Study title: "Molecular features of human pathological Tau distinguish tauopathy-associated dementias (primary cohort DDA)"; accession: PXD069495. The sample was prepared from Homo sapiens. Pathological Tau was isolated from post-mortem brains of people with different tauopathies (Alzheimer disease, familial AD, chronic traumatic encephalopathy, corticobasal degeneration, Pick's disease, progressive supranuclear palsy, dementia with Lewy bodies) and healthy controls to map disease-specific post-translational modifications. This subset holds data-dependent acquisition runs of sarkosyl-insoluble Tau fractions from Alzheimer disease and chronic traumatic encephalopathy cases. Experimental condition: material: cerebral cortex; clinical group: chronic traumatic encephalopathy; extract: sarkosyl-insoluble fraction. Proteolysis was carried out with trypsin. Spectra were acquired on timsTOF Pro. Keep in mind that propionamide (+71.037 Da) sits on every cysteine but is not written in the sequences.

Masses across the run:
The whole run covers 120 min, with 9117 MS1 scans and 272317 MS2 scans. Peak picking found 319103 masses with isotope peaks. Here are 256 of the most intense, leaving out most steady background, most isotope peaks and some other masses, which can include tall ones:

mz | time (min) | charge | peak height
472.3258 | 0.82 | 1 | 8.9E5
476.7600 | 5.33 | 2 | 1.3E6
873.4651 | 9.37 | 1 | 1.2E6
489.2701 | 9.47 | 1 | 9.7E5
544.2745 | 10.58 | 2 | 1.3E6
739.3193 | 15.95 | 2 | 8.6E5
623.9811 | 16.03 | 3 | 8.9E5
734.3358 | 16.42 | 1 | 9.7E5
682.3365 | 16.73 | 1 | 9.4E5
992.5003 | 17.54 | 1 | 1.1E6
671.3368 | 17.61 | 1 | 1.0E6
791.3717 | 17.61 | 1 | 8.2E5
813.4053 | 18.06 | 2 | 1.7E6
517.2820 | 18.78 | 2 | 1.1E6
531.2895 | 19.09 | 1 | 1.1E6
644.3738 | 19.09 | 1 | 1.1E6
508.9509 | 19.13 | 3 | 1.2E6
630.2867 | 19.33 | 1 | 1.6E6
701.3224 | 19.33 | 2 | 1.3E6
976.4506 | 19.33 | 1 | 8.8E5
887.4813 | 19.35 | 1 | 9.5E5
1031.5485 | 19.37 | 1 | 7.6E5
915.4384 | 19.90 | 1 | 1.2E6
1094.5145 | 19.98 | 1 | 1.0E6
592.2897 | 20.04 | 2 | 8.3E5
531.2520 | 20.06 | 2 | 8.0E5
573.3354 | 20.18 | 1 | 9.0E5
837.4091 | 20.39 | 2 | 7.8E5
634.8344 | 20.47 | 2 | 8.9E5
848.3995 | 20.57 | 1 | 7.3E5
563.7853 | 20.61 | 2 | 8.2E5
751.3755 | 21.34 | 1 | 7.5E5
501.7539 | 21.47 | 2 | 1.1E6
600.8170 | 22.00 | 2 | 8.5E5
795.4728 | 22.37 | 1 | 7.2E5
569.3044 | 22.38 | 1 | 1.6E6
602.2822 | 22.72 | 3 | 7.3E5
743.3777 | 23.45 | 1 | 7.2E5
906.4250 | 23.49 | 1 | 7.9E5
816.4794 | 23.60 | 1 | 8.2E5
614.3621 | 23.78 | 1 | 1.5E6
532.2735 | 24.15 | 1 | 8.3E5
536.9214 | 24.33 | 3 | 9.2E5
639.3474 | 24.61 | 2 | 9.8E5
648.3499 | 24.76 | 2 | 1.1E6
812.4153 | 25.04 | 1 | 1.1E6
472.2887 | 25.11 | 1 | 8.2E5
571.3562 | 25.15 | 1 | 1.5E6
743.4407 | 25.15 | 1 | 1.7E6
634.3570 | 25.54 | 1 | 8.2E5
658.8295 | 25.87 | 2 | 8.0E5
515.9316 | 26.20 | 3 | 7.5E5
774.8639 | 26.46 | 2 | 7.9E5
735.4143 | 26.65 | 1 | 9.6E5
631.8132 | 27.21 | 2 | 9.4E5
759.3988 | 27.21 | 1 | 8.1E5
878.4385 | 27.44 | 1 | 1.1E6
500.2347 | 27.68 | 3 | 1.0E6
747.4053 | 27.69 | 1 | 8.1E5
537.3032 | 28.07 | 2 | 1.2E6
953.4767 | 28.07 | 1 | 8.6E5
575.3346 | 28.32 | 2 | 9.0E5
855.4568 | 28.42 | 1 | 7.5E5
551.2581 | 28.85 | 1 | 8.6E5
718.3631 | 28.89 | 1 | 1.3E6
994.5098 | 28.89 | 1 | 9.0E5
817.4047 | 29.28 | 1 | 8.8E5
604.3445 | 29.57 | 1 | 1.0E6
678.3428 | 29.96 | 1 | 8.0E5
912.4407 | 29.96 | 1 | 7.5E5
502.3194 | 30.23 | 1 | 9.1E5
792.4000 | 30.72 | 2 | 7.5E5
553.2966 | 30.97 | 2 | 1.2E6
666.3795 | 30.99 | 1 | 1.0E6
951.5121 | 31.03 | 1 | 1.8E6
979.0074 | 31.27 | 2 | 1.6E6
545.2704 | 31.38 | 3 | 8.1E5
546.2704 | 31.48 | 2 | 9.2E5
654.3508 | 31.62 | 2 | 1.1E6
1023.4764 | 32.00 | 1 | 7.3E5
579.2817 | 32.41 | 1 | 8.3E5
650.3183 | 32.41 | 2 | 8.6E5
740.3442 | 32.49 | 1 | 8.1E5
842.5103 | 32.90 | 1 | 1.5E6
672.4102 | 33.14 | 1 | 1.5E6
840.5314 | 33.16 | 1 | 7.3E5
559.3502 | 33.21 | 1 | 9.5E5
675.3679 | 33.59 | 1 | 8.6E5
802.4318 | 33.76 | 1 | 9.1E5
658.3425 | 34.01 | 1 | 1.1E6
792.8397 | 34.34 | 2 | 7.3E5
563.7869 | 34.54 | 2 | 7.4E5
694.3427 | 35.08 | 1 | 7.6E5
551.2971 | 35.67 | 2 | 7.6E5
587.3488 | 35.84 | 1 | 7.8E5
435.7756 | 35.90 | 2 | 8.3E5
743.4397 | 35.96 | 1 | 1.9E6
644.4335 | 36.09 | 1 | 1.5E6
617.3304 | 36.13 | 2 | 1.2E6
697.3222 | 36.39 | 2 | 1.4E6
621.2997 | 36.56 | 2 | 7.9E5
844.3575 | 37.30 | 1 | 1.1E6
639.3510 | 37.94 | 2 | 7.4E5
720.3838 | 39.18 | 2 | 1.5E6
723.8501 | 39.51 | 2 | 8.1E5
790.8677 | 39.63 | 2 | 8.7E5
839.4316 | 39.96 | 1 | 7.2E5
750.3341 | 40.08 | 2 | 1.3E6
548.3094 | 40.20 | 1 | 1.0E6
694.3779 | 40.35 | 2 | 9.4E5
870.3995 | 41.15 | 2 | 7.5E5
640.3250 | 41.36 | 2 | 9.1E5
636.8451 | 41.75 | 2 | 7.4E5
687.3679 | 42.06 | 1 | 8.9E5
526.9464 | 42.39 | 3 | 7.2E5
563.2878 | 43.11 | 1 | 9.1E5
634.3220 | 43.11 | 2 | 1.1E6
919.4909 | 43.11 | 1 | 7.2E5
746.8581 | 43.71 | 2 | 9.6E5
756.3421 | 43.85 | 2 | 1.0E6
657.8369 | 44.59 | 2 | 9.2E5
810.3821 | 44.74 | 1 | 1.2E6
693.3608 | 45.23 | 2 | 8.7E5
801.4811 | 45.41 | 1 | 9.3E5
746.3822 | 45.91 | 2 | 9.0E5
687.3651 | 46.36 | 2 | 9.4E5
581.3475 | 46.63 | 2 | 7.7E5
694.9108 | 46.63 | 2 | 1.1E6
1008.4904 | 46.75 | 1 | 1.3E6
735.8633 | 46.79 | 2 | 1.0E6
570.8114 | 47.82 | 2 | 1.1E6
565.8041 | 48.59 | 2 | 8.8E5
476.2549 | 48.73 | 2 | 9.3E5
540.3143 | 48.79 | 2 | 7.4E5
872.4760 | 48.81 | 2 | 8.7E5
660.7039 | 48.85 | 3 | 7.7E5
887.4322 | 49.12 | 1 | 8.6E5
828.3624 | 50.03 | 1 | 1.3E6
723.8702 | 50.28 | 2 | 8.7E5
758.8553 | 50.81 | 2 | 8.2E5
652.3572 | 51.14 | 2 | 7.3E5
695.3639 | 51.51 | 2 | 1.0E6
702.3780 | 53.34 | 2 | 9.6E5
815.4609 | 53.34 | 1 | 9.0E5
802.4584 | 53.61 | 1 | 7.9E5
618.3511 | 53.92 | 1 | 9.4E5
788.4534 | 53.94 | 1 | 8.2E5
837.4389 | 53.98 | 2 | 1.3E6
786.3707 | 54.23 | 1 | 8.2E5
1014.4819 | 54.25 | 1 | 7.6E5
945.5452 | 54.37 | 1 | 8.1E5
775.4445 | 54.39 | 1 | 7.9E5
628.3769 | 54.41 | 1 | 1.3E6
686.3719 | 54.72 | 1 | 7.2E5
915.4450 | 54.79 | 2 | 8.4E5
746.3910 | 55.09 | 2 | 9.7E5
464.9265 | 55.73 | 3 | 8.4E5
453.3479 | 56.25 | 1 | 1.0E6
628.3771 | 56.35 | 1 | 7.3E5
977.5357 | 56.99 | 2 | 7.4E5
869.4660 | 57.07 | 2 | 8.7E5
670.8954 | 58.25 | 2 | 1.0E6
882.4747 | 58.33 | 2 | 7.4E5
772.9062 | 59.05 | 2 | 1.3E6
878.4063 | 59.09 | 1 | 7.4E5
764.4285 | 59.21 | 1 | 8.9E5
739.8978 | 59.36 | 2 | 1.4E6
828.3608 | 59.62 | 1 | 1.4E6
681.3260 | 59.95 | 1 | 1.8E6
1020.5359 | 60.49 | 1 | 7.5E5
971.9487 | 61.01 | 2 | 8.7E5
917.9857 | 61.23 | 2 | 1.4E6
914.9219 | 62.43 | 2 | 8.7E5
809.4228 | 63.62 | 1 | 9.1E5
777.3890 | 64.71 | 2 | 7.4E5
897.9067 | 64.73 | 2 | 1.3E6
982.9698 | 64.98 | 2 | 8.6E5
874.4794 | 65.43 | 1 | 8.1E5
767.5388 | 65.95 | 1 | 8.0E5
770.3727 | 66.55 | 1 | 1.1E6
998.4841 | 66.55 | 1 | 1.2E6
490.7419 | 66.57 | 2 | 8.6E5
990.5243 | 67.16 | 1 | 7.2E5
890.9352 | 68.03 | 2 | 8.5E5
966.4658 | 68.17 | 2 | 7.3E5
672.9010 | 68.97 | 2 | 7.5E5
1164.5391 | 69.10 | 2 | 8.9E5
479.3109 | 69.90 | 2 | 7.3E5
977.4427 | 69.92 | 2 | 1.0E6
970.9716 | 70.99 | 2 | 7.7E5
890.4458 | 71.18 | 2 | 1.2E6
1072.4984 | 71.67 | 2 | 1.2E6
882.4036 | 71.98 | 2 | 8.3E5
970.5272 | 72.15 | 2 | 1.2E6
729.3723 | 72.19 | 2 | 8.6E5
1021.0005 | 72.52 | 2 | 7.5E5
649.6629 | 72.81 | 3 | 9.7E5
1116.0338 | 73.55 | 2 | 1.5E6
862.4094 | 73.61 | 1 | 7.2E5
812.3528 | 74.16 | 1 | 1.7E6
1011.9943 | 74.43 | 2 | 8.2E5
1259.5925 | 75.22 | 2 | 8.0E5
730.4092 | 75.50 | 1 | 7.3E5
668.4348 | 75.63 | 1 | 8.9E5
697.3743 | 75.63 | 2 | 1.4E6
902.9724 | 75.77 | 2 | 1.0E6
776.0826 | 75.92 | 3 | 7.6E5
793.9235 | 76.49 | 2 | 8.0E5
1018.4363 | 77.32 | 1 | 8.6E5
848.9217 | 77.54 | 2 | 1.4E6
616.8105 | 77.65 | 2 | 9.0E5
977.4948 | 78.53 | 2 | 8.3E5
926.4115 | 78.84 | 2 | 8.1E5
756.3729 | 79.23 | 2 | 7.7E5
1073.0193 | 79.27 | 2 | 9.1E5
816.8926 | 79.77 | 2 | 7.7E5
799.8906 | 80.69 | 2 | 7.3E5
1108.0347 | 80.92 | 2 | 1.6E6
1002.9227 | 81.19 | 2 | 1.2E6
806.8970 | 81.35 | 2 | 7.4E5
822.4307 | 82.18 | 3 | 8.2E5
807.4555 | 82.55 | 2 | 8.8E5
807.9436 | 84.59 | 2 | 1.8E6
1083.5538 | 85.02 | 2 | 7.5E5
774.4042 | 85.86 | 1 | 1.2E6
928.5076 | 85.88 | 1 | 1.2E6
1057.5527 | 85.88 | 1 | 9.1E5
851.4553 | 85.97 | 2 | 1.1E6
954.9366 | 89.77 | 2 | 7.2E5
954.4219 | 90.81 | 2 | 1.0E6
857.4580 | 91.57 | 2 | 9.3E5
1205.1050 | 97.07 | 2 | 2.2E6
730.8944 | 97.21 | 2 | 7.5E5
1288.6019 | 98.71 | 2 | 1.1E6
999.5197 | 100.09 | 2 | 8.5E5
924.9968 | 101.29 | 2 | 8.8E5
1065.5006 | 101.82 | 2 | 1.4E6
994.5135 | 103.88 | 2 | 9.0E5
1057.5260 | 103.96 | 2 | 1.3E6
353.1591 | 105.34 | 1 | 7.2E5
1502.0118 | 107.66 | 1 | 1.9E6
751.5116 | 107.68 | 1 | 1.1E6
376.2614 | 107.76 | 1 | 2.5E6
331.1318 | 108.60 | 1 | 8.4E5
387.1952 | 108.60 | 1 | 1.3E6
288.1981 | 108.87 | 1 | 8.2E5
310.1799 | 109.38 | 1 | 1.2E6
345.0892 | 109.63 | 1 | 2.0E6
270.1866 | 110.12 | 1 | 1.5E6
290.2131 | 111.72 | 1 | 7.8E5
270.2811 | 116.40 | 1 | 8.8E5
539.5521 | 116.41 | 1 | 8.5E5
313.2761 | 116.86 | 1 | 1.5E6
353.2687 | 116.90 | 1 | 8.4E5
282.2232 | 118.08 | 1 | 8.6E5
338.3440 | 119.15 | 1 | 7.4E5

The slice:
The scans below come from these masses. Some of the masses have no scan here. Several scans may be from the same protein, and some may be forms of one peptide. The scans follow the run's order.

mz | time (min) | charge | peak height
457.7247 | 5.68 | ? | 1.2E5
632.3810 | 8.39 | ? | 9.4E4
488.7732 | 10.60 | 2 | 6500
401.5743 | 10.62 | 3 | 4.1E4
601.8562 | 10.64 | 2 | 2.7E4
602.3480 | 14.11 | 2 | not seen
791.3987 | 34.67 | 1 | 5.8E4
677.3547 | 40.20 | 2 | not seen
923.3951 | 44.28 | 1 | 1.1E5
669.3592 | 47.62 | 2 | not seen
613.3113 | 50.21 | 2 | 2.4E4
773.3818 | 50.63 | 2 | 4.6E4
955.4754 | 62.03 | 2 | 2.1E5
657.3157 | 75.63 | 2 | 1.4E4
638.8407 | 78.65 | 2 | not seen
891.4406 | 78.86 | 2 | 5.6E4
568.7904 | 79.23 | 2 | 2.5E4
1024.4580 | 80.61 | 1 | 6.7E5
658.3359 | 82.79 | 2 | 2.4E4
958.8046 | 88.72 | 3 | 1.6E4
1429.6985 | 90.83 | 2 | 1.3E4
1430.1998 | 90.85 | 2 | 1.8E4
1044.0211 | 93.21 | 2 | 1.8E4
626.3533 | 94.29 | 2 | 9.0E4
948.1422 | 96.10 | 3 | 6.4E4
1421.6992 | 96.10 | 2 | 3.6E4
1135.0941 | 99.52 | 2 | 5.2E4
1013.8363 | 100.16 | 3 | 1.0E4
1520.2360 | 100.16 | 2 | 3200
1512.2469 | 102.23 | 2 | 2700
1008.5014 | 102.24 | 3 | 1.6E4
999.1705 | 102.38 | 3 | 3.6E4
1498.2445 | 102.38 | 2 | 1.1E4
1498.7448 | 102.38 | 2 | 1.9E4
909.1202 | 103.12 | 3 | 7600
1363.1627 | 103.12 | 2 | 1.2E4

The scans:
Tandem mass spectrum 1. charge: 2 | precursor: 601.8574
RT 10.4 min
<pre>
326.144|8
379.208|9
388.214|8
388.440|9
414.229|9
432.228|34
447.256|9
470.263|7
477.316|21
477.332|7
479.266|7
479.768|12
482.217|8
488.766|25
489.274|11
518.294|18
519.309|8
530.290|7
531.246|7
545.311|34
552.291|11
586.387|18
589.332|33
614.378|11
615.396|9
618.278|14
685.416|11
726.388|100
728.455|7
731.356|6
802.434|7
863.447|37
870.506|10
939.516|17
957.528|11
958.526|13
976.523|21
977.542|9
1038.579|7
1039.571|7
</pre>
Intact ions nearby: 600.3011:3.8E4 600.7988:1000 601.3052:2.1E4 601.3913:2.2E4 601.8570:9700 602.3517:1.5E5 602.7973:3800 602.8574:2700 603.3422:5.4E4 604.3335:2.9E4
Fragment ions: 447.26: y4; 518.29: y5; 589.33: y6; 726.39: y7; 863.45: y8; 432.23: y8++; 976.52: y9; 488.77: y9++; 545.31: y10++; 477.32: b4; 614.38: b5; 685.42: b6; 870.51: b8; 957.53: b9; 479.27: b9++; 958.53: y9-H2O; 479.77: y9-H2O++; 939.52: b9-H2O; 470.26: b9-H2O++; 1038.58: b10-H2O; 1039.57: b10-NH3
ID: ILLHHAANSVK
Estimated probability: 0.99

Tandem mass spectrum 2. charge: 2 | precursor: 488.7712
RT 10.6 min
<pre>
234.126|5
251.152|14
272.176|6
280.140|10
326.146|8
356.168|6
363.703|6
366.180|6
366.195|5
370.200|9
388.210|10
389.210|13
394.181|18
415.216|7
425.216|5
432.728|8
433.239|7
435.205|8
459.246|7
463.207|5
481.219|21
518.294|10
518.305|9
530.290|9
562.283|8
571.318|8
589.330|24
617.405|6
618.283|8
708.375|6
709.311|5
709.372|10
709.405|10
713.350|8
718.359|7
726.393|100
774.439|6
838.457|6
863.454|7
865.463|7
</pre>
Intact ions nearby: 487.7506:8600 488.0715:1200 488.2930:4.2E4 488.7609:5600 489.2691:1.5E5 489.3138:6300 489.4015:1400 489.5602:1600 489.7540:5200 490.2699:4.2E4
Relative to scan 1, this peptide measures about 226.17 Da lighter. Shared peaks include that scan's y5, y6, y7 and y8. Shifted by that mass, divided by the ion's charge: that scan's b5 to 388.21 (b3 here), b6 to 459.25 (b4 here), b9++ to 366.18 (b7++ here).
Fragment ions: 518.29: y5; 589.33: y6; 726.39: y7; 363.70: y7++; 863.45: y8; 251.15: b2; 388.21: b3; 459.25: b4; 530.29: b5; 366.18: b7++; 571.32: y6-H2O; 708.38: y7-H2O; 709.37: y7-NH3; 370.20: b3-H2O; 713.35: b7-H2O; 280.14: int. HAA; 394.18: int. HAAN
ID: LHHAANSVK
Estimated probability: 0.99

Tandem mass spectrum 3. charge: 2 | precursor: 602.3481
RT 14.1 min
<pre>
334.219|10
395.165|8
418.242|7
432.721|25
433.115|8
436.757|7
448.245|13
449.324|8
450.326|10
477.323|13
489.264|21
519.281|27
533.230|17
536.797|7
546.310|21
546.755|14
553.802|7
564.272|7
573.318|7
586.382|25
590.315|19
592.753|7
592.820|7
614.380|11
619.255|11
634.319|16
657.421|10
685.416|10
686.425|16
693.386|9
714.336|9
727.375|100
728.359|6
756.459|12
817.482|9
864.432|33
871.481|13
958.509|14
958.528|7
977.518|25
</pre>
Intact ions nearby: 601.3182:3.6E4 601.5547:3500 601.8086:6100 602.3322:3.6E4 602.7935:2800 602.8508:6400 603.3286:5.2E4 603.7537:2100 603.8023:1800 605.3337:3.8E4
Against scan 1, this peptide measures about 0.98 Da heavier. The peaks in common include scan 1's b4, b5 and b6. Shifted by that mass: that scan's b8 to 871.48, b9 to 958.51, y4 to 448.25, y5 to 519.28, y6 to 590.32.
Fragment ions: 448.25: y4; 519.28: y5; 590.32: y6; 727.38: y7; 864.43: y8; 432.72: y8++; 977.52: y9; 489.26: y9++; 477.32: b4; 614.38: b5; 685.42: b6; 756.46: b7; 871.48: b8; 958.51: b9; 536.80: y10-H2O++; 449.32: a4; 586.38: a5; 657.42: a6; 395.17: int. HAAN[Deamidated]
ID: ILLHHAAN[Deamidated]SVK
Estimated probability: 0.98

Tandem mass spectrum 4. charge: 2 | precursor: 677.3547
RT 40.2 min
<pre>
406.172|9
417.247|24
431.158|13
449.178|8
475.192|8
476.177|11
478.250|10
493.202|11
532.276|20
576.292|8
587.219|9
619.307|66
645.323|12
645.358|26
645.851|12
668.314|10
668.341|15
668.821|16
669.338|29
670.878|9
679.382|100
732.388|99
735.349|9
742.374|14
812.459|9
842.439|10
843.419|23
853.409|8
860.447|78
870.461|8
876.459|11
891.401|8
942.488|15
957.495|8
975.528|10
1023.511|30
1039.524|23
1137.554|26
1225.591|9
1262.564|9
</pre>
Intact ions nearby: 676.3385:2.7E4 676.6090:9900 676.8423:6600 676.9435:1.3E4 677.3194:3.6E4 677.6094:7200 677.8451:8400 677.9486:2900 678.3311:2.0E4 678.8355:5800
Fragment ions: 876.46: y7; 1039.52: y8; 1225.59: y9; 478.25: b3; 812.46: y7-CH4SO; 975.53: y8-CH4SO; 645.36: prec-CH4SO++; 668.34: prec-H2O++
ID: KWYNLM[Oxidation]IQNK
Estimated probability: 0.90
Probable second peptide in the scan: TNNYQLSDELR, 2+, precursor 676.83. Ions: 417.25: y3; 493.20: b4; 532.28: y4; 619.31: y5; 732.39: y6; 860.45: y7; 1023.51: y8; 1137.55: y9

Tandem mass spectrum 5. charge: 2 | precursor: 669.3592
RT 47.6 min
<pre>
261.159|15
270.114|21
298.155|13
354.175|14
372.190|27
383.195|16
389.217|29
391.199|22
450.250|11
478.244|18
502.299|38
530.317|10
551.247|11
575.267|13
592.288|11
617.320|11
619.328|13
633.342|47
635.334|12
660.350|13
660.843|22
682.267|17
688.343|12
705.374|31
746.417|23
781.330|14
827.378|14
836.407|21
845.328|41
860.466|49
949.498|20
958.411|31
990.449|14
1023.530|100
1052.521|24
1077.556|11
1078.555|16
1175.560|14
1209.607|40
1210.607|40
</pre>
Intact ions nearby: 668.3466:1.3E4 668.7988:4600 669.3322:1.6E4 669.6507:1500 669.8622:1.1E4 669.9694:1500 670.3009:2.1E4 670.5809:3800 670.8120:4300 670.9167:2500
Relative to scan 4, the neutral mass is about 15.99 Da lighter. Recurring here: that scan's b3. Shifted by that mass: that scan's y7 to 860.47, y8 to 1023.53, y9 to 1209.61.
Fragment ions: 261.16: y2; 389.22: y3; 502.30: y4; 633.34: y5; 746.42: y6; 860.47: y7; 1023.53: y8; 1209.61: y9; 478.24: b3; 592.29: b4; 705.37: b5; 836.41: b6; 949.50: b7; 1077.56: b8; 372.19: y3-NH3; 298.16: b2-NH3; 575.27: b4-NH3; 688.34: b5-NH3; 450.25: a3; 660.35: prec-H2O++; 660.84: prec-NH3++; 391.20: int. YNL; 1210.61: y9 isotope
ID: KWYNLMIQNK
Estimated probability: 0.99

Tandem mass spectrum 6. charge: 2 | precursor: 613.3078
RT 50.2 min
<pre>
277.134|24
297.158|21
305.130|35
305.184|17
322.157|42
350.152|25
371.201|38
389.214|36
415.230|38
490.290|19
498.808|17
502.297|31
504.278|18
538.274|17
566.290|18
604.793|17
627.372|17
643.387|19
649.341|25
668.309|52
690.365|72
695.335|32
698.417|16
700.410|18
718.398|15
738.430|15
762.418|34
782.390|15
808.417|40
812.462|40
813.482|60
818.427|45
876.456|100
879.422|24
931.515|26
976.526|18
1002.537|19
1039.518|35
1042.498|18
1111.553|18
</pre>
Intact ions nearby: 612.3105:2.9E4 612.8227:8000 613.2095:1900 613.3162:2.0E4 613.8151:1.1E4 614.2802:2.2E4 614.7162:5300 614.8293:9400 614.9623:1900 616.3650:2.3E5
Relative to scan 4, the neutral mass is about 128.09 Da lighter. Recurring here: scan 4's y7 and y8. Shifted by that mass: scan 4's b3 to 350.15 (b2 here).
Fragment ions: 389.21: y3; 502.30: y4; 649.34: y5; 762.42: y6; 876.46: y7; 1039.52: y8; 350.15: b2; 371.20: y3-H2O; 698.42: y6-CH4SO; 812.46: y7-CH4SO; 322.16: a2; 604.79: prec-NH3++
ID: WYNLM[Oxidation]IQNK
Estimated probability: 0.99

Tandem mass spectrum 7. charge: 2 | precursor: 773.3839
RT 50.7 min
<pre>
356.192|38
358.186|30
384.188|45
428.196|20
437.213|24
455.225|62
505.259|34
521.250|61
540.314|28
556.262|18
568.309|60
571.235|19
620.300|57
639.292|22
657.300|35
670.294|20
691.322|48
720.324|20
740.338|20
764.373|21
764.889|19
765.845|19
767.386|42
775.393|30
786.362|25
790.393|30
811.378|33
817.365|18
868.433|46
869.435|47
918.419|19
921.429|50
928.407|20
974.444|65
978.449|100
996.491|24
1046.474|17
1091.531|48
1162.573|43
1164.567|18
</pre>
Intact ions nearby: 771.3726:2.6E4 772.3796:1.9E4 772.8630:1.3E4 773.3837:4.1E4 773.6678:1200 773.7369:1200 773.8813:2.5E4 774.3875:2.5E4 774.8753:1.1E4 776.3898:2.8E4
Fragment ions: 505.26: y4; 691.32: y6; 790.39: y7; 921.43: y8; 978.45: y9; 1091.53: y10; 1162.57: y11; 384.19: b5; 455.23: b6; 568.31: b7; 437.21: b6-H2O; 356.19: a5; 540.31: a7; 764.37: prec-H2O++
ID: PASGAALGMVADCGVR
Estimated probability: 0.90

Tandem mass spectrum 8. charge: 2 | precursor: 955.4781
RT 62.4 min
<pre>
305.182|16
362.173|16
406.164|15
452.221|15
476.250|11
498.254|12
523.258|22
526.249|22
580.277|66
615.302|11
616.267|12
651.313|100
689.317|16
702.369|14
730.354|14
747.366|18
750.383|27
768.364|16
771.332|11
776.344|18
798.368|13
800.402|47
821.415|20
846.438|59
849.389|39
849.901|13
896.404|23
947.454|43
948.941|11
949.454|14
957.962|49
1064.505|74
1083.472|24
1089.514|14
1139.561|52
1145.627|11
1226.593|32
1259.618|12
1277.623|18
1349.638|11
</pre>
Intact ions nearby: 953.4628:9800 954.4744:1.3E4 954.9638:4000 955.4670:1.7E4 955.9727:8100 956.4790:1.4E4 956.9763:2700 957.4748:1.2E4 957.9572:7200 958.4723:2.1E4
Fragment ions: 305.18: y3; 452.22: y4; 523.26: y5; 580.28: y6; 651.31: y7; 750.38: y8; 821.42: y9; 1064.51: y11; 1277.62: y13; 849.39: y17++; 747.37: b7; 846.44: b8; 1089.51: b10; 1259.62: b12; 615.30: b6-H2O; 730.35: b7-NH3; 362.17: int. VFD
ID: IVFDSANVDQAVAGAM[Oxidation]ASK
Estimated probability: 0.99

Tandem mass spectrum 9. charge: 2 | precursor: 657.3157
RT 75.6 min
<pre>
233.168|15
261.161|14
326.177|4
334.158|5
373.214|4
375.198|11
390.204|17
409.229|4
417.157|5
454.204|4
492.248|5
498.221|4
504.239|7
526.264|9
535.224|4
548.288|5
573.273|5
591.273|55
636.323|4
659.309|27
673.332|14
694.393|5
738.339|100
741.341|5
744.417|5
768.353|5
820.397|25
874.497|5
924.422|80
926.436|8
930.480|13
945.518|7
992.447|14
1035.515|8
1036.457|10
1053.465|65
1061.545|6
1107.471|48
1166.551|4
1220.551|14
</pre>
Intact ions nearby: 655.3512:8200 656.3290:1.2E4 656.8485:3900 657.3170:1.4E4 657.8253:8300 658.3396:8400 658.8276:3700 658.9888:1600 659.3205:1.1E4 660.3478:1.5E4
Fragment ions: 375.20: y3; 504.24: y4; 591.27: y5; 738.34: y6; 924.42: y7; 1053.47: y8; 1166.55: y9; 261.16: b2; 390.20: b3; 454.20: y7-NH3++; 233.17: a2
ID: FLEWFSEEAR
Estimated probability: 0.99

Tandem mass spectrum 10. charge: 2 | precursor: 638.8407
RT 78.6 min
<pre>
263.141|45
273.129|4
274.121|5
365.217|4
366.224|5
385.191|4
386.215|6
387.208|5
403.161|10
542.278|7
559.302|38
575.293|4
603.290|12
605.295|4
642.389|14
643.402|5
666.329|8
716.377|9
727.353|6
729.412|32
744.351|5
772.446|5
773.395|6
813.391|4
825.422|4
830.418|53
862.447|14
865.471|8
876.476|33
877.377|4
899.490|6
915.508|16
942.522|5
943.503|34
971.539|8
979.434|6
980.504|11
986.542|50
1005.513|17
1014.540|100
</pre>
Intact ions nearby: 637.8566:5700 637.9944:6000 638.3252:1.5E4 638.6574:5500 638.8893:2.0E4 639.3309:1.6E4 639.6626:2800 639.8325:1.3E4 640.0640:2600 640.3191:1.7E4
Fragment ions: 263.14: y2; 603.29: b5; 716.38: b6; 773.40: b7; 387.21: b7++; 830.42: b8; 943.50: b9; 1014.54: b10; 813.39: b8-NH3; 575.29: a5; 915.51: a9; 986.54: a10
ID: RVSMELGGLAPF
Estimated probability: 0.99

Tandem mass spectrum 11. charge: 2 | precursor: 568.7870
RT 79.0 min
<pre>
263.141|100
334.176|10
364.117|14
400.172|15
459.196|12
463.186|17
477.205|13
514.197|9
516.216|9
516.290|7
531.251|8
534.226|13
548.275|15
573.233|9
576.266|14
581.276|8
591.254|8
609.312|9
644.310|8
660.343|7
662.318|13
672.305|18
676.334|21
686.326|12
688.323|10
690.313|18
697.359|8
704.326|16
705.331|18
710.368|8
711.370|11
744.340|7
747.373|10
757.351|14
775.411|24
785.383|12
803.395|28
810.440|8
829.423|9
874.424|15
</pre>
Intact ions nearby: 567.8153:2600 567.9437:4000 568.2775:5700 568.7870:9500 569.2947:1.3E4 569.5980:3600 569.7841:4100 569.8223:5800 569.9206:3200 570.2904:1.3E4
Relative to scan 10, this peptide measures about 140.11 Da lighter. Recurring here: that scan's y2. Moved by the same mass: that scan's b5 to 463.19 (b4 here), b6 to 576.27 (b5 here), b8 to 690.31 (b7 here), b9 to 803.40 (b8 here), b10 to 874.42 (b9 here).
Fragment ions: 263.14: y2; 334.18: y3; 463.19: b4; 576.27: b5; 690.31: b7; 803.40: b8; 874.42: b9; 672.31: b7-H2O; 785.38: b8-H2O; 810.44: b9-CH4SO; 548.28: a5; 662.32: a7; 364.12: int. SM[Oxidation]E; 477.21: int. SM[Oxidation]EL
ID: VSM[Oxidation]ELGGLAPF
Estimated probability: 0.99

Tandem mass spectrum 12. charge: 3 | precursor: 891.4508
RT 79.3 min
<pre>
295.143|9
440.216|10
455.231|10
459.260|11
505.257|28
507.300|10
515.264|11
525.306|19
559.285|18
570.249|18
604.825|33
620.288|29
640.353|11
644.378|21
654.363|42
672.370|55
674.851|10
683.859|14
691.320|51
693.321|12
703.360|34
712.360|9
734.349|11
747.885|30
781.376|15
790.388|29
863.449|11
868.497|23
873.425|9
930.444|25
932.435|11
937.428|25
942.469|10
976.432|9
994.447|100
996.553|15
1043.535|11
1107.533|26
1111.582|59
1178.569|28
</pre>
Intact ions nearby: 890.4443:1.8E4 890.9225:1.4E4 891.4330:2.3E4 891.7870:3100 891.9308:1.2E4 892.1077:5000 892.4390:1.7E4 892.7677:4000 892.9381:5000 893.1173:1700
Against scan 7, this peptide measures about 1126.58 Da heavier. Shared peaks include that scan's y4, y6 and y7.
Fragment ions: 505.26: y4; 620.29: y5; 691.32: y6; 790.39: y7; 937.43: y8; 994.45: y9; 1107.53: y10; 1178.57: y11; 781.38: y16++; 525.31: b6; 672.37: b7; 868.50: b9; 996.55: b10; 1111.58: b11; 873.43: y8-CH4SO; 930.44: y9-CH4SO; 976.43: y9-H2O; 1043.54: y10-CH4SO; 507.30: b6-H2O; 654.36: b7-H2O; 644.38: a7; 440.22: int. PVQD
ID: LPAAATFPVQDPASGAALGM[Oxidation]VADCGVR
Estimated probability: 0.98

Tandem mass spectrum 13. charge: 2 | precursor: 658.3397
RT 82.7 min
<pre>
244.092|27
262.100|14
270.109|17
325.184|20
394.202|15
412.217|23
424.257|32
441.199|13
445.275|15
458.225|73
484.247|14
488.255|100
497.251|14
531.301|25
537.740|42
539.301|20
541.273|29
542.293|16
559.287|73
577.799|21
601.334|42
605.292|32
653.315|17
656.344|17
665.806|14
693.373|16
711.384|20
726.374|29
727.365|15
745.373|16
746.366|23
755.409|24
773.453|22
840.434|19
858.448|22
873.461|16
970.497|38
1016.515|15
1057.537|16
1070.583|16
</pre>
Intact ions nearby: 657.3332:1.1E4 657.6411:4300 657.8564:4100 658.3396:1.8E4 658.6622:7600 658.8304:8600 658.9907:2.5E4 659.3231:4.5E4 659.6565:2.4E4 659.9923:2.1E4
Fragment ions: 262.10: y2; 458.23: y4; 605.29: y5; 1016.52: y10; 539.30: b5; 711.38: b7; 858.45: b8; 244.09: y2-H2O; 441.20: y4-NH3; 693.37: b7-H2O; 840.43: b8-H2O; 412.22: int. PAAAT; 559.29: int. PAAATF
ID: WLPAAATFPVQD
Estimated probability: 0.90

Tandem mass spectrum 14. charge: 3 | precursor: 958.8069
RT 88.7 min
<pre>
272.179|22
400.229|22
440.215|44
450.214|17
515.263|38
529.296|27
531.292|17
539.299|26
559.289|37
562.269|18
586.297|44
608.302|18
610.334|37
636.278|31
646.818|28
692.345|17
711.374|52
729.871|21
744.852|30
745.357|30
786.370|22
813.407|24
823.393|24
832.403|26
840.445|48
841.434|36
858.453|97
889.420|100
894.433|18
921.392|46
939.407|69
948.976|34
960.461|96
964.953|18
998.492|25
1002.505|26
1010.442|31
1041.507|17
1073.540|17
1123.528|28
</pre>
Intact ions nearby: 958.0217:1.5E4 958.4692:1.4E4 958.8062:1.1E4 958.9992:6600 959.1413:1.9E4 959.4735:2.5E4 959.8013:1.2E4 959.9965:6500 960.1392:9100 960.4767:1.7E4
Fragment ions: 1010.44: y9; 1123.53: y10; 562.27: y10++; 960.46: y19++; 539.30: b5; 610.33: b6; 711.37: b7; 858.45: b8; 840.45: b8-H2O; 272.18: a2; 440.22: int. PVQD; 559.29: int. PAAATF; 608.30: int. PVQDPA
ID: WLPAAATFPVQDPASGAALGM[Dioxidation]VADCGVR
Estimated probability: 0.40

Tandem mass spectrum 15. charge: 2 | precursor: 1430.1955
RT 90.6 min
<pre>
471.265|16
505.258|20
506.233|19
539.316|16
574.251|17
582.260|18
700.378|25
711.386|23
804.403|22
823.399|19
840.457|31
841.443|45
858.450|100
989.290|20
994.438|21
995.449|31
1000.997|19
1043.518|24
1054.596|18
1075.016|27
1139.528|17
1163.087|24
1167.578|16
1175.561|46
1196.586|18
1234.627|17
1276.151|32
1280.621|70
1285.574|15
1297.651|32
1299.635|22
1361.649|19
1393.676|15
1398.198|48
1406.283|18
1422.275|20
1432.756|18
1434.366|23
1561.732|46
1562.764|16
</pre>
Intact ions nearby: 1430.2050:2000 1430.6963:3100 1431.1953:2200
Fragment ions: 505.26: y4; 994.44: y9; 1393.68: y14; 1561.73: y16; 1001.00: y20++; 711.39: b7; 858.45: b8; 1297.65: b12; 1280.62: b12-NH3; 995.45: y9 isotope
ID: WLPAAATFPVQDPASGAALGM[Oxidation]VADCGVR at M+1
Estimated probability: 0.30
Lower-ranked matches: WLPAAATFPVQ[Deamidated]DPASGAALGM[Oxidation]VADCGVR, 0.25

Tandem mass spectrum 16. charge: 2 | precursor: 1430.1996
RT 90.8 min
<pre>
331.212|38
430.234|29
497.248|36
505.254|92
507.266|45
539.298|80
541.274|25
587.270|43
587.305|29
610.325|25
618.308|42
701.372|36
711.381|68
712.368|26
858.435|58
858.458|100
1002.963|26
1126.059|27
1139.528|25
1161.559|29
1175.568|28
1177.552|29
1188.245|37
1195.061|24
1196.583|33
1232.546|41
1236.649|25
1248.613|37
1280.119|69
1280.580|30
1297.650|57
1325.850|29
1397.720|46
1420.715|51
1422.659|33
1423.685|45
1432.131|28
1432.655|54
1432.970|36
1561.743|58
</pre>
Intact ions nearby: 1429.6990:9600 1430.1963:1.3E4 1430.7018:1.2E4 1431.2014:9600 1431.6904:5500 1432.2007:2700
Fragment ions: 331.21: y3; 505.25: y4; 1561.74: y16; 1280.12: y26++; 539.30: b5; 610.33: b6; 711.38: b7; 858.46: b8; 1297.65: b12; 1161.56: y11-NH3; 1420.72: prec-H2O++
ID: WLPAAATFPVQDPASGAALGM[Oxidation]VADCGVR at M+1
Estimated probability: 0.75

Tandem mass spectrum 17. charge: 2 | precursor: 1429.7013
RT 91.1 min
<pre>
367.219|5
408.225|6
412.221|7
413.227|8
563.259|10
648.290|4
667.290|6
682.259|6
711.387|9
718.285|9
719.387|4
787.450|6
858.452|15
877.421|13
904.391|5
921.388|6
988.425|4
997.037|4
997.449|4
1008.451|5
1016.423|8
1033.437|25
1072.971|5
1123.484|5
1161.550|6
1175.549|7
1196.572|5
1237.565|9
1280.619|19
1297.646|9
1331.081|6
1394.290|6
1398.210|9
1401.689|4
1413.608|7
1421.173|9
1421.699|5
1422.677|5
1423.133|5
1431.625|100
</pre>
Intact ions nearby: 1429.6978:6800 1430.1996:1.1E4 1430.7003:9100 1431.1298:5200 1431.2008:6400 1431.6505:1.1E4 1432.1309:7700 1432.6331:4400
Fragment ions: 711.39: b7; 858.45: b8; 1297.65: b12; 1161.55: y11-NH3; 1280.62: b12-NH3; 1421.17: prec-NH3++
ID: WLPAAATFPVQDPASGAALGM[Oxidation]VADCGVR
Estimated probability: 0.60

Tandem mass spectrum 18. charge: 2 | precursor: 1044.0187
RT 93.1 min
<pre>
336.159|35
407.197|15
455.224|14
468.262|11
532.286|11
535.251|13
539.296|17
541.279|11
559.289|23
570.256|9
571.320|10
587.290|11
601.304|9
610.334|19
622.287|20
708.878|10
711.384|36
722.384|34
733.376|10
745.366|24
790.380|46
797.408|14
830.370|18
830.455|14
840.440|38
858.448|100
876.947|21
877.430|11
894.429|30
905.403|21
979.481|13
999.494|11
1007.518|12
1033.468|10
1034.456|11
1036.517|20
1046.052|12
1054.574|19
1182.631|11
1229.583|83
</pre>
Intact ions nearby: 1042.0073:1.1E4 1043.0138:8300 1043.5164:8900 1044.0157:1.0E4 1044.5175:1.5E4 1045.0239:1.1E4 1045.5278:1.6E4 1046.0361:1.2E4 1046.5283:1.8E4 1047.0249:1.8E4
Against scan 13, this peptide measures about 771.36 Da heavier. Shared peaks include that scan's b5, b7 and b8. Moved by the same mass: scan 13's y2 to 1033.47 (y11 here), y4 to 1229.58 (y13 here).
Fragment ions: 336.16: y3; 407.20: y4; 535.25: y6; 622.29: y7; 790.38: y9; 905.40: y10; 1033.47: y11; 1229.58: y13; 468.26: b4; 539.30: b5; 610.33: b6; 711.38: b7; 858.45: b8; 1054.57: b10; 1182.63: b11; 840.44: b8-H2O; 830.46: a8; 455.22: int. PASGAA; 559.29: int. PAAATF
ID: WLPAAATFPVQDPASGAALGM[Oxidation]
Estimated probability: 0.99

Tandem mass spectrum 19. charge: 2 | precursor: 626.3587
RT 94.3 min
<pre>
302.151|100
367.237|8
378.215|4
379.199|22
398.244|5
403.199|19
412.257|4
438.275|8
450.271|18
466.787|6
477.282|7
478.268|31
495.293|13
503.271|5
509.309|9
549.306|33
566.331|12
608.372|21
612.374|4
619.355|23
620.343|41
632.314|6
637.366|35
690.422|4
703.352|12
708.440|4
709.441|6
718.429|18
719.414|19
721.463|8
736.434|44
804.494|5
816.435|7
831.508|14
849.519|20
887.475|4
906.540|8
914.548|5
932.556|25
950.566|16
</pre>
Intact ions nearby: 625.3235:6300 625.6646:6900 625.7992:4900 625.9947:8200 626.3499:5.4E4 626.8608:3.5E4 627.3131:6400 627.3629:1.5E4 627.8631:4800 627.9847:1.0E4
Fragment ions: 302.15: y2; 403.20: y3; 495.29: b5; 566.33: b6; 637.37: b7; 736.43: b8; 849.52: b9; 950.57: b10; 378.22: b4-H2O; 379.20: b4-NH3; 477.28: b5-H2O; 478.27: b5-NH3; 549.31: b6-NH3; 619.36: b7-H2O; 620.34: b7-NH3; 718.43: b8-H2O; 719.41: b8-NH3; 831.51: b9-H2O; 932.56: b10-H2O; 708.44: a8; 509.31: int. PIGVAA
ID: QPIGVAAVITPW
Estimated probability: 0.99

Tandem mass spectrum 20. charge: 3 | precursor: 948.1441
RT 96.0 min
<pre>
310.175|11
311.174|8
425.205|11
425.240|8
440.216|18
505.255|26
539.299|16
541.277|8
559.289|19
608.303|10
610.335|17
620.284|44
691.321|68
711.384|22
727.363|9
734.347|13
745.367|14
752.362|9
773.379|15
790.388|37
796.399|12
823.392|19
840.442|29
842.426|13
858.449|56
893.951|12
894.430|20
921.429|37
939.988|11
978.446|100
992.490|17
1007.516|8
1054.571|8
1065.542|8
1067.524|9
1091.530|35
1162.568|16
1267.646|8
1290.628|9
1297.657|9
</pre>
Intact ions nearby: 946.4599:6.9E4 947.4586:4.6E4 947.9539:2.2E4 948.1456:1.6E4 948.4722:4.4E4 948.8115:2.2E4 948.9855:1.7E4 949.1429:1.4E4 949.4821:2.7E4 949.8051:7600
Against scan 7, the neutral mass is about 1296.66 Da heavier. The peaks in common include scan 7's y4, y6, y7, y8, y9, y10 and y11.
Fragment ions: 505.26: y4; 620.28: y5; 691.32: y6; 790.39: y7; 921.43: y8; 978.45: y9; 1091.53: y10; 1162.57: y11; 1290.63: y13; 773.38: y16++; 539.30: b5; 610.34: b6; 711.38: b7; 858.45: b8; 1054.57: b10; 1297.66: b12; 608.30: y12-H2O++; 840.44: b8-H2O; 311.17: int. PAAA; 440.22: int. PVQD; 559.29: int. PAAATF
ID: WLPAAATFPVQDPASGAALGMVADCGVR
Estimated probability: 0.99

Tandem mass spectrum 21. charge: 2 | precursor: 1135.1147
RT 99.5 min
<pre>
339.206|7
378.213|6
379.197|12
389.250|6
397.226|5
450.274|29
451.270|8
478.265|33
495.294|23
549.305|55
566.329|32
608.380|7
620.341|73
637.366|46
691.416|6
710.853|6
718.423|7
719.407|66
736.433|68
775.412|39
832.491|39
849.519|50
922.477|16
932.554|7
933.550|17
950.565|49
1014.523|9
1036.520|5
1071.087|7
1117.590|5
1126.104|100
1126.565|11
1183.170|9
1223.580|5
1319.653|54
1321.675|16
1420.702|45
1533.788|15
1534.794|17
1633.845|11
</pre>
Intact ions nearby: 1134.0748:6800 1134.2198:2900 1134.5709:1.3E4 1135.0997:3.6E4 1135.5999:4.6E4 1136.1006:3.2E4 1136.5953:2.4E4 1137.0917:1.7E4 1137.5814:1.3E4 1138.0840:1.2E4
Against scan 19, this peptide measures about 1017.51 Da heavier. Recurring here: scan 19's b5, b6, b7, b8, b9 and b10. Shifted by that mass: scan 19's y2 to 1319.65 (y11 here), y3 to 1420.70 (y12 here).
Fragment ions: 389.25: y3; 775.41: y7; 922.48: y8; 1036.52: y9; 1319.65: y11; 1420.70: y12; 710.85: y12++; 1533.79: y13; 1071.09: y20++; 339.21: b3; 495.29: b5; 566.33: b6; 637.37: b7; 736.43: b8; 849.52: b9; 950.57: b10; 378.21: b4-H2O; 379.20: b4-NH3; 478.27: b5-NH3; 549.31: b6-NH3; 620.34: b7-NH3; 718.42: b8-H2O; 719.41: b8-NH3; 832.49: b9-NH3; 932.55: b10-H2O; 1126.10: prec-H2O++; 1534.79: y13 isotope
ID: QPIGVAAVITPWNFPSAMITR
Estimated probability: 0.99

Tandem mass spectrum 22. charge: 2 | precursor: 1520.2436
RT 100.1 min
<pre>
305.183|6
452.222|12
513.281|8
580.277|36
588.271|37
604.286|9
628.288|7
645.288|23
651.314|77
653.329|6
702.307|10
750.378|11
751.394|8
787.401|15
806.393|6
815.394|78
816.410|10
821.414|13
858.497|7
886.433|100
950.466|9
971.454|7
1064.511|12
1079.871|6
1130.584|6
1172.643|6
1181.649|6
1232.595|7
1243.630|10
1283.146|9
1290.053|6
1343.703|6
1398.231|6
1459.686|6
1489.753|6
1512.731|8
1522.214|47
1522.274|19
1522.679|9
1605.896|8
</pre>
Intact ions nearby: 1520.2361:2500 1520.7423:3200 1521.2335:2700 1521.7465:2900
Compared with scan 8, this peptide measures about 1129.53 Da heavier. The peaks in common include scan 8's y3, y4, y6, y7, y8, y9 and y11.
Fragment ions: 305.18: y3; 452.22: y4; 580.28: y6; 651.31: y7; 750.38: y8; 821.41: y9; 1064.51: y11; 1283.15: y26++; 588.27: b5; 645.29: b6; 702.31: b7; 815.39: b8; 886.43: b9; 1243.63: b12; 1489.75: b14; 787.40: a8
ID: [Formyl]-VSMELGGLAPFIVFDSANVDQAVAGAM[Oxidation]ASK
Estimated probability: 0.90

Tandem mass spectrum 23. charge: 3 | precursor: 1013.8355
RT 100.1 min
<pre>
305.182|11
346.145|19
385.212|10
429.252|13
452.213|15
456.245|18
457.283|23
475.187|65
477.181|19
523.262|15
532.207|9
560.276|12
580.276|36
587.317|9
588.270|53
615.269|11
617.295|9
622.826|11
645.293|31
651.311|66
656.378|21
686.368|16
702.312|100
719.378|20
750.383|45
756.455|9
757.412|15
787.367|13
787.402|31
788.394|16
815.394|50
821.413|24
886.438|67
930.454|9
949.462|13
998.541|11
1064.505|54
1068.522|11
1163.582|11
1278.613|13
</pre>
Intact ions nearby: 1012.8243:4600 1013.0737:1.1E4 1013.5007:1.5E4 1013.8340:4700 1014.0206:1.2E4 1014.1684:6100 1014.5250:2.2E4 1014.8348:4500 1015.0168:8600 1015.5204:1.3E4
Same neutral mass as scan 22, at another charge and at about the same time. The peaks in common include that scan's b9, y3, y4, y6, y7, y8, y9 and y11.
Fragment ions: 305.18: y3; 452.21: y4; 523.26: y5; 580.28: y6; 651.31: y7; 750.38: y8; 821.41: y9; 949.46: y10; 1064.51: y11; 1163.58: y12; 346.15: b3; 475.19: b4; 588.27: b5; 645.29: b6; 702.31: b7; 815.39: b8; 886.44: b9; 587.32: y7-CH4SO; 1068.52: y21-H2O++; 560.28: a5; 617.30: a6; 787.40: a8; 429.25: int. LAPF; 457.28: int. PFIV; 719.38: int. PFIVFD
ID: [Formyl]-VSMELGGLAPFIVFDSANVDQAVAGAM[Oxidation]ASK
Estimated probability: 0.90

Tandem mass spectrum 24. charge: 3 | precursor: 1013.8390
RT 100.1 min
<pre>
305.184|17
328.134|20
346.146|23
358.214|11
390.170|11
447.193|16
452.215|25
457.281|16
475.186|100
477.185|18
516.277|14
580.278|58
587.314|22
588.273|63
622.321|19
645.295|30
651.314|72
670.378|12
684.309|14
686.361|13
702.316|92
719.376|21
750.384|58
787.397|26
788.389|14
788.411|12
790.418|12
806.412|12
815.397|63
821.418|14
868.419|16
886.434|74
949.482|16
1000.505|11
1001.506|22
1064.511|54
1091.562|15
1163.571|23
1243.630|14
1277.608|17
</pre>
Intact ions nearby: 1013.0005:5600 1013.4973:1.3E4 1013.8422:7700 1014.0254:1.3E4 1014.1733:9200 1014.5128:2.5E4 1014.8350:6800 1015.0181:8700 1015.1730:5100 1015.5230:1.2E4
Same precursor as scan 23 and at about the same time. Recurring here: that scan's y4, y6, y7, y8, y9, y10, y11 and y12.
Fragment ions: 305.18: y3; 452.22: y4; 580.28: y6; 651.31: y7; 750.38: y8; 821.42: y9; 949.48: y10; 1064.51: y11; 1163.57: y12; 1277.61: y13; 346.15: b3; 475.19: b4; 588.27: b5; 645.30: b6; 702.32: b7; 815.40: b8; 886.43: b9; 1243.63: b12; 516.28: y6-CH4SO; 587.31: y7-CH4SO; 1000.51: y11-CH4SO; 328.13: b3-H2O; 684.31: b7-H2O; 868.42: b9-H2O; 447.19: a4; 358.21: int. PFI; 457.28: int. PFIV; 719.38: int. PFIVFD
ID: [Formyl]-VSMELGGLAPFIVFDSANVDQAVAGAM[Oxidation]ASK
Estimated probability: 0.90

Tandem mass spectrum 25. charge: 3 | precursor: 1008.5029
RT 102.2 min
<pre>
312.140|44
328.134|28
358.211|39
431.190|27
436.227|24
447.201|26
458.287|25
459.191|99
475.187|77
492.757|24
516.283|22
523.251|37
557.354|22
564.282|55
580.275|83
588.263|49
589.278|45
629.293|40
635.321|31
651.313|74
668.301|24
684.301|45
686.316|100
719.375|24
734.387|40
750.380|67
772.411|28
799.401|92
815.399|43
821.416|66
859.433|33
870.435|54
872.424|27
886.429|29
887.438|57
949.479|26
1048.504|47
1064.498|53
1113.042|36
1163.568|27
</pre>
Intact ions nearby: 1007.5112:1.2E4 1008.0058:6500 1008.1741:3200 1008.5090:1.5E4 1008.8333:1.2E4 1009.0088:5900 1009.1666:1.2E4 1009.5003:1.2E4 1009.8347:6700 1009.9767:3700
Fragment ions: 436.23: y4; 564.28: y6; 635.32: y7; 734.39: y8; 1048.50: y11; 475.19: b4; 588.26: b5; 815.40: b8; 886.43: b9; 328.13: b3-H2O; 684.30: b7-H2O; 358.21: int. PFI; 719.38: int. PFIVFD
ID: [Formyl]-VSMELGGLAPFIVFDSANVDQAVAGAMASK
Estimated probability: 0.40

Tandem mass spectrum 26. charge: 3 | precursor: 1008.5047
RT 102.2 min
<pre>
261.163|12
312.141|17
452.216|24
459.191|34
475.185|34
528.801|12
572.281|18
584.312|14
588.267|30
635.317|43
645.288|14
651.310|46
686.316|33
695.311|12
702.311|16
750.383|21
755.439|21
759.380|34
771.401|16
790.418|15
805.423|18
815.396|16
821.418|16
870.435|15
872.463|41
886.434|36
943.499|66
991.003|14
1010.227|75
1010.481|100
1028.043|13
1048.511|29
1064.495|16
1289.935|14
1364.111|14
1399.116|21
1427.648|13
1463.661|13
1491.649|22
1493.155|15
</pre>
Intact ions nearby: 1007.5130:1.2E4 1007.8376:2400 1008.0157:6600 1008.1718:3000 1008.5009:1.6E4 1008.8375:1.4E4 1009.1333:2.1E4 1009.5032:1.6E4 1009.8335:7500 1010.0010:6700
Fragment ions: 635.32: y7; 805.42: y9; 1048.51: y11; 475.19: b4; 588.27: b5; 645.29: b6; 702.31: b7; 815.40: b8; 886.43: b9
ID: [Formyl]-VSMELGGLAPFIVFDSANVDQAVAGAMASK
Estimated probability: 0.40

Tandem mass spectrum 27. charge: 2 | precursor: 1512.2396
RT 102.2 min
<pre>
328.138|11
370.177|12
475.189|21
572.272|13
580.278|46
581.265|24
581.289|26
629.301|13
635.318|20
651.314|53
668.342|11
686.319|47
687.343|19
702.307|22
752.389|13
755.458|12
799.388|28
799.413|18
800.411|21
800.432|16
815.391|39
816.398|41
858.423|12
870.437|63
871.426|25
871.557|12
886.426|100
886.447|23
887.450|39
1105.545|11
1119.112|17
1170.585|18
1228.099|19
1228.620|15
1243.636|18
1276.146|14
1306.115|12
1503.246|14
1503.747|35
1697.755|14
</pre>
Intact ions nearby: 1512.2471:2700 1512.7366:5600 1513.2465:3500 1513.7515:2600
Fragment ions: 635.32: y7; 475.19: b4; 702.31: b7; 815.39: b8; 886.43: b9; 1243.64: b12; 328.14: b3-H2O; 1503.25: prec-H2O++; 1503.75: prec-NH3++; 816.40: b8 isotope
ID: [Formyl]-VSMELGGLAPFIVFDSANVDQAVAGAMASK
Estimated probability: 0.40

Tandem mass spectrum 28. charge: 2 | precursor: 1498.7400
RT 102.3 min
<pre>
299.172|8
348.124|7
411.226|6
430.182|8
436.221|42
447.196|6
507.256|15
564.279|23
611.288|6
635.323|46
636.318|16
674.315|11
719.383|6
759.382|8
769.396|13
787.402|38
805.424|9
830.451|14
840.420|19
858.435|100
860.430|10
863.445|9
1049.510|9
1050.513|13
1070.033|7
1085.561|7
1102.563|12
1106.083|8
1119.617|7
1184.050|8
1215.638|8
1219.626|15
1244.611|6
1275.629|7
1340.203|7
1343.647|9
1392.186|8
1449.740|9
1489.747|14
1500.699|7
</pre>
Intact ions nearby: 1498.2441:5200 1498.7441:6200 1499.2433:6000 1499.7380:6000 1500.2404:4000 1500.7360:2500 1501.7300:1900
Fragment ions: 436.22: y4; 507.26: y5; 564.28: y6; 635.32: y7; 805.42: y9; 1070.03: y21++; 1275.63: y26++; 447.20: b4; 674.32: b7; 787.40: b8; 858.44: b9; 1102.56: b11; 1215.64: b12; 1244.61: y13-H2O; 769.40: b8-H2O; 840.42: b9-H2O; 1489.75: prec-H2O++; 299.17: int. QAV; 348.12: int. SME
ID: VSMELGGLAPFIVFDSAN[Deamidated]VDQAVAGAMASK
Estimated probability: 0.60
Lower-ranked matches: VSMELGGLAPFIVFDSANVDQ[Deamidated]AVAGAMASK, 0.20

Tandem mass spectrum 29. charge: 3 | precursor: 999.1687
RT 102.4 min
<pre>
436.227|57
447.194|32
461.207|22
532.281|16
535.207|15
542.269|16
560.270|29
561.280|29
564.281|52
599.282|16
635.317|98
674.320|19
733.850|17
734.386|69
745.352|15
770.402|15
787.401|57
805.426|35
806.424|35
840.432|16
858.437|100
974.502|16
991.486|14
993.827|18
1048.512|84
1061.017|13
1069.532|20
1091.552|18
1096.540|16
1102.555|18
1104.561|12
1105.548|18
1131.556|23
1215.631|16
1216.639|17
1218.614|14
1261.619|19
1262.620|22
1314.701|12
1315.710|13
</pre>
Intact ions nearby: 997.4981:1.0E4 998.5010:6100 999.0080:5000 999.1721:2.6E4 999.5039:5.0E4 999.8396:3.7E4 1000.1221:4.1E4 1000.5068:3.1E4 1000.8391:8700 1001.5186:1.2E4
Fragment ions: 436.23: y4; 564.28: y6; 635.32: y7; 734.39: y8; 805.43: y9; 1048.51: y11; 1261.62: y13; 1069.53: y21++; 1218.61: y25++; 447.19: b4; 560.27: b5; 674.32: b7; 787.40: b8; 858.44: b9; 1102.56: b11; 1215.63: b12; 1314.70: b13; 1061.02: y21-NH3++; 1096.54: y22-NH3++; 542.27: b5-H2O; 599.28: b6-H2O; 840.43: b9-H2O; 532.28: a5; 461.21: int. SMEL; 806.42: y9 isotope; 1216.64: b12 isotope; 1262.62: y13 isotope; 1315.71: b13 isotope
ID: VSMELGGLAPFIVFDSANVDQAVAGAMASK
Estimated probability: 0.99

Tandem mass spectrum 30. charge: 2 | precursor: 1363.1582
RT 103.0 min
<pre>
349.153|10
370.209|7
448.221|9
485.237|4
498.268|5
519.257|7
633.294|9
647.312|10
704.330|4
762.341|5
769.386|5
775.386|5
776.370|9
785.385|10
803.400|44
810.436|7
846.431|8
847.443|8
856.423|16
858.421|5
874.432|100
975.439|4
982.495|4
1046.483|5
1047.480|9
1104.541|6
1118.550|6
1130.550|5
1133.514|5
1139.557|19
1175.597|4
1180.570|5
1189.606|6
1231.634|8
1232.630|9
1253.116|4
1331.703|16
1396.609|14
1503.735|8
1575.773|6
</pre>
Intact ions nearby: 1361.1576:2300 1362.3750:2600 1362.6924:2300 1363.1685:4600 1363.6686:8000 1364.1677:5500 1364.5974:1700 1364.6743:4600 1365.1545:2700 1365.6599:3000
Fragment ions: 349.15: y4; 448.22: y5; 519.26: y6; 647.31: y7; 762.34: y8; 975.44: y10; 1046.48: y11; 1133.51: y12; 633.29: b6; 803.40: b8; 874.43: b9; 1118.55: b11; 1231.63: b12; 785.39: b8-H2O; 810.44: b9-CH4SO; 856.42: b9-H2O; 846.43: a9; 370.21: int. QAVA; 1232.63: b12 isotope
ID: VSM[Oxidation]ELGGLAPFIVFDSANVDQAVAGAM
Estimated probability: 0.99

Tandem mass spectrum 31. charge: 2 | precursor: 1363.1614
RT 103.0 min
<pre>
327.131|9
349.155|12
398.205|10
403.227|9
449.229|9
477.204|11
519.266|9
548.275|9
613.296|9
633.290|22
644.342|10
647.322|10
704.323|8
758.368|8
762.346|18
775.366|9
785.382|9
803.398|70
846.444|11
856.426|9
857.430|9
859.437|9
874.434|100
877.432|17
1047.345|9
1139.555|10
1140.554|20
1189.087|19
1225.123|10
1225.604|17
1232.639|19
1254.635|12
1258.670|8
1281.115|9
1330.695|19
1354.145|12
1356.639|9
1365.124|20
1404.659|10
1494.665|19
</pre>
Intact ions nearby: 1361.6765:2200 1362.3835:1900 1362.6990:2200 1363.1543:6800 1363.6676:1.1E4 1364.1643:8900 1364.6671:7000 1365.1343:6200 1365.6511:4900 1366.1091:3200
Same precursor as scan 30 and at about the same time. The peaks in common include that scan's b6, b8, b9, y4, y6, y7 and y8.
Fragment ions: 349.16: y4; 519.27: y6; 647.32: y7; 762.35: y8; 1494.67: y15; 633.29: b6; 803.40: b8; 874.43: b9; 1330.70: b13; 785.38: b8-H2O; 856.43: b9-H2O; 846.44: a9; 1354.15: prec-H2O++; 477.20: int. SM[Oxidation]EL; 857.43: b9-H2O isotope
ID: VSM[Oxidation]ELGGLAPFIVFDSANVDQAVAGAM
Estimated probability: 0.90

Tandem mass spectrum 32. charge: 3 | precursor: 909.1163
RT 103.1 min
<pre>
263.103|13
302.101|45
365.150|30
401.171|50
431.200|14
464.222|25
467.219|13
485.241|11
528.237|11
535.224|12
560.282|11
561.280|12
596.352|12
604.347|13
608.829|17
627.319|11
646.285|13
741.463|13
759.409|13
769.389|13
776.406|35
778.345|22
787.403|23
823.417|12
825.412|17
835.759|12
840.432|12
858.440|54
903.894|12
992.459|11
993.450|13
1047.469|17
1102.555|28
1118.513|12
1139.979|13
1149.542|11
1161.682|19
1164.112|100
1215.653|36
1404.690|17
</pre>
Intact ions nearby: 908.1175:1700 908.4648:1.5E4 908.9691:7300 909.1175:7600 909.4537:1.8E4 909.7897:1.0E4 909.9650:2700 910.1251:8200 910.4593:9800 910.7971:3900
Compared with scan 29, this peptide measures about 270.16 Da lighter. Shared peaks include that scan's b5, b8, b9, b11 and b12. Shifted by that mass: scan 29's y8 to 464.22 (y5 here), y11 to 778.35 (y8 here).
Fragment ions: 365.15: y4; 464.22: y5; 778.35: y8; 1149.54: y12; 560.28: b5; 787.40: b8; 858.44: b9; 1102.56: b11; 1215.65: b12; 646.29: y7-NH3; 769.39: b8-H2O; 840.43: b9-H2O; 759.41: a8; 431.20: int. MELG
ID: VSMELGGLAPFIVFDSANVDQAVAGAM[Oxidation]
Estimated probability: 0.90

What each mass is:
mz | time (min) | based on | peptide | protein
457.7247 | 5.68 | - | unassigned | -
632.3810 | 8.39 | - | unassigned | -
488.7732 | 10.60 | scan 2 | LHHAANSVK | ALDH5A1
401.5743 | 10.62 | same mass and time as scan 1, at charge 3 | ILLHHAANSVK | ALDH5A1
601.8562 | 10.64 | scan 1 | ILLHHAANSVK | ALDH5A1
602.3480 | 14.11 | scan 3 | ILLHHAAN[Deamidated]SVK | ALDH5A1
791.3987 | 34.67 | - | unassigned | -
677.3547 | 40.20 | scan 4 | KWYNLM[Oxidation]IQNK | ALDH5A1
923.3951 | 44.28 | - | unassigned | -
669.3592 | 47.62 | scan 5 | KWYNLMIQNK | ALDH5A1
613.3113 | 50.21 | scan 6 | WYNLM[Oxidation]IQNK | ALDH5A1
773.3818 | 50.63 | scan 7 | PASGAALGMVADCGVR | ALDH5A1
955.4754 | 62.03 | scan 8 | IVFDSANVDQAVAGAM[Oxidation]ASK | ALDH5A1
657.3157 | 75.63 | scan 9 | FLEWFSEEAR | ALDH5A1
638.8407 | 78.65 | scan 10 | RVSMELGGLAPF | ALDH5A1
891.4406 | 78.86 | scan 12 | LPAAATFPVQDPASGAALGM[Oxidation]VADCGVR | ALDH5A1
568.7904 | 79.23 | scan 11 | VSM[Oxidation]ELGGLAPF | ALDH5A1
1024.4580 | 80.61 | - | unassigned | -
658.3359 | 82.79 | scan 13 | WLPAAATFPVQD | ALDH5A1
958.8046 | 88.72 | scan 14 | WLPAAATFPVQDPASGAALGM[Dioxidation]VADCGVR (only a guess) | ALDH5A1, if the peptide is right
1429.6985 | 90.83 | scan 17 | WLPAAATFPVQDPASGAALGM[Oxidation]VADCGVR (uncertain) | ALDH5A1, if the peptide is right
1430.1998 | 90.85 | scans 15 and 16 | WLPAAATFPVQDPASGAALGM[Oxidation]VADCGVR at M+1 (uncertain) | ALDH5A1, if the peptide is right
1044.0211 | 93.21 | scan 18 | WLPAAATFPVQDPASGAALGM[Oxidation] | ALDH5A1
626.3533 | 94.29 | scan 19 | QPIGVAAVITPW | ALDH5A1
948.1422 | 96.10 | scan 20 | WLPAAATFPVQDPASGAALGMVADCGVR | ALDH5A1
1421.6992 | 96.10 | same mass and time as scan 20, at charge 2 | WLPAAATFPVQDPASGAALGMVADCGVR | ALDH5A1
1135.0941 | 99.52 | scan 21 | QPIGVAAVITPWNFPSAMITR | ALDH5A1
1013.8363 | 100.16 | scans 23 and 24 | [Formyl]-VSMELGGLAPFIVFDSANVDQAVAGAM[Oxidation]ASK | ALDH5A1
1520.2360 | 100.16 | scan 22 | [Formyl]-VSMELGGLAPFIVFDSANVDQAVAGAM[Oxidation]ASK | ALDH5A1
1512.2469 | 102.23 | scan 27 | [Formyl]-VSMELGGLAPFIVFDSANVDQAVAGAMASK (only a guess) | ALDH5A1, if the peptide is right
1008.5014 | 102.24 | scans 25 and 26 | [Formyl]-VSMELGGLAPFIVFDSANVDQAVAGAMASK (only a guess) | ALDH5A1, if the peptide is right
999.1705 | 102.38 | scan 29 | VSMELGGLAPFIVFDSANVDQAVAGAMASK | ALDH5A1
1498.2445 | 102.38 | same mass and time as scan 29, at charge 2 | VSMELGGLAPFIVFDSANVDQAVAGAMASK | ALDH5A1
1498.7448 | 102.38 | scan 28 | VSMELGGLAPFIVFDSAN[Deamidated]VDQAVAGAMASK (uncertain) | ALDH5A1, if the peptide is right
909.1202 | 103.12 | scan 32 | VSMELGGLAPFIVFDSANVDQAVAGAM[Oxidation] | ALDH5A1
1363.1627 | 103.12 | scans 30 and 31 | VSM[Oxidation]ELGGLAPFIVFDSANVDQAVAGAM | ALDH5A1

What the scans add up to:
- Scans 1, 2, 3, 4, 5, 6, 7, 8, 9, 10, 11, 12, 13, 18, 19, 20, 21, 22, 23, 24, 29, 30, 31 and 32: 17 peptides of Succinate-semialdehyde dehydrogenase, mitochondrial (ALDH5A1, P51649). These scans cover residues 69-96, 126-135, 163-172, 193-213 and 291-332 of its 535 residues. Scans 14, 15, 16, 17, 25, 26, 27 and 28 may belong here too.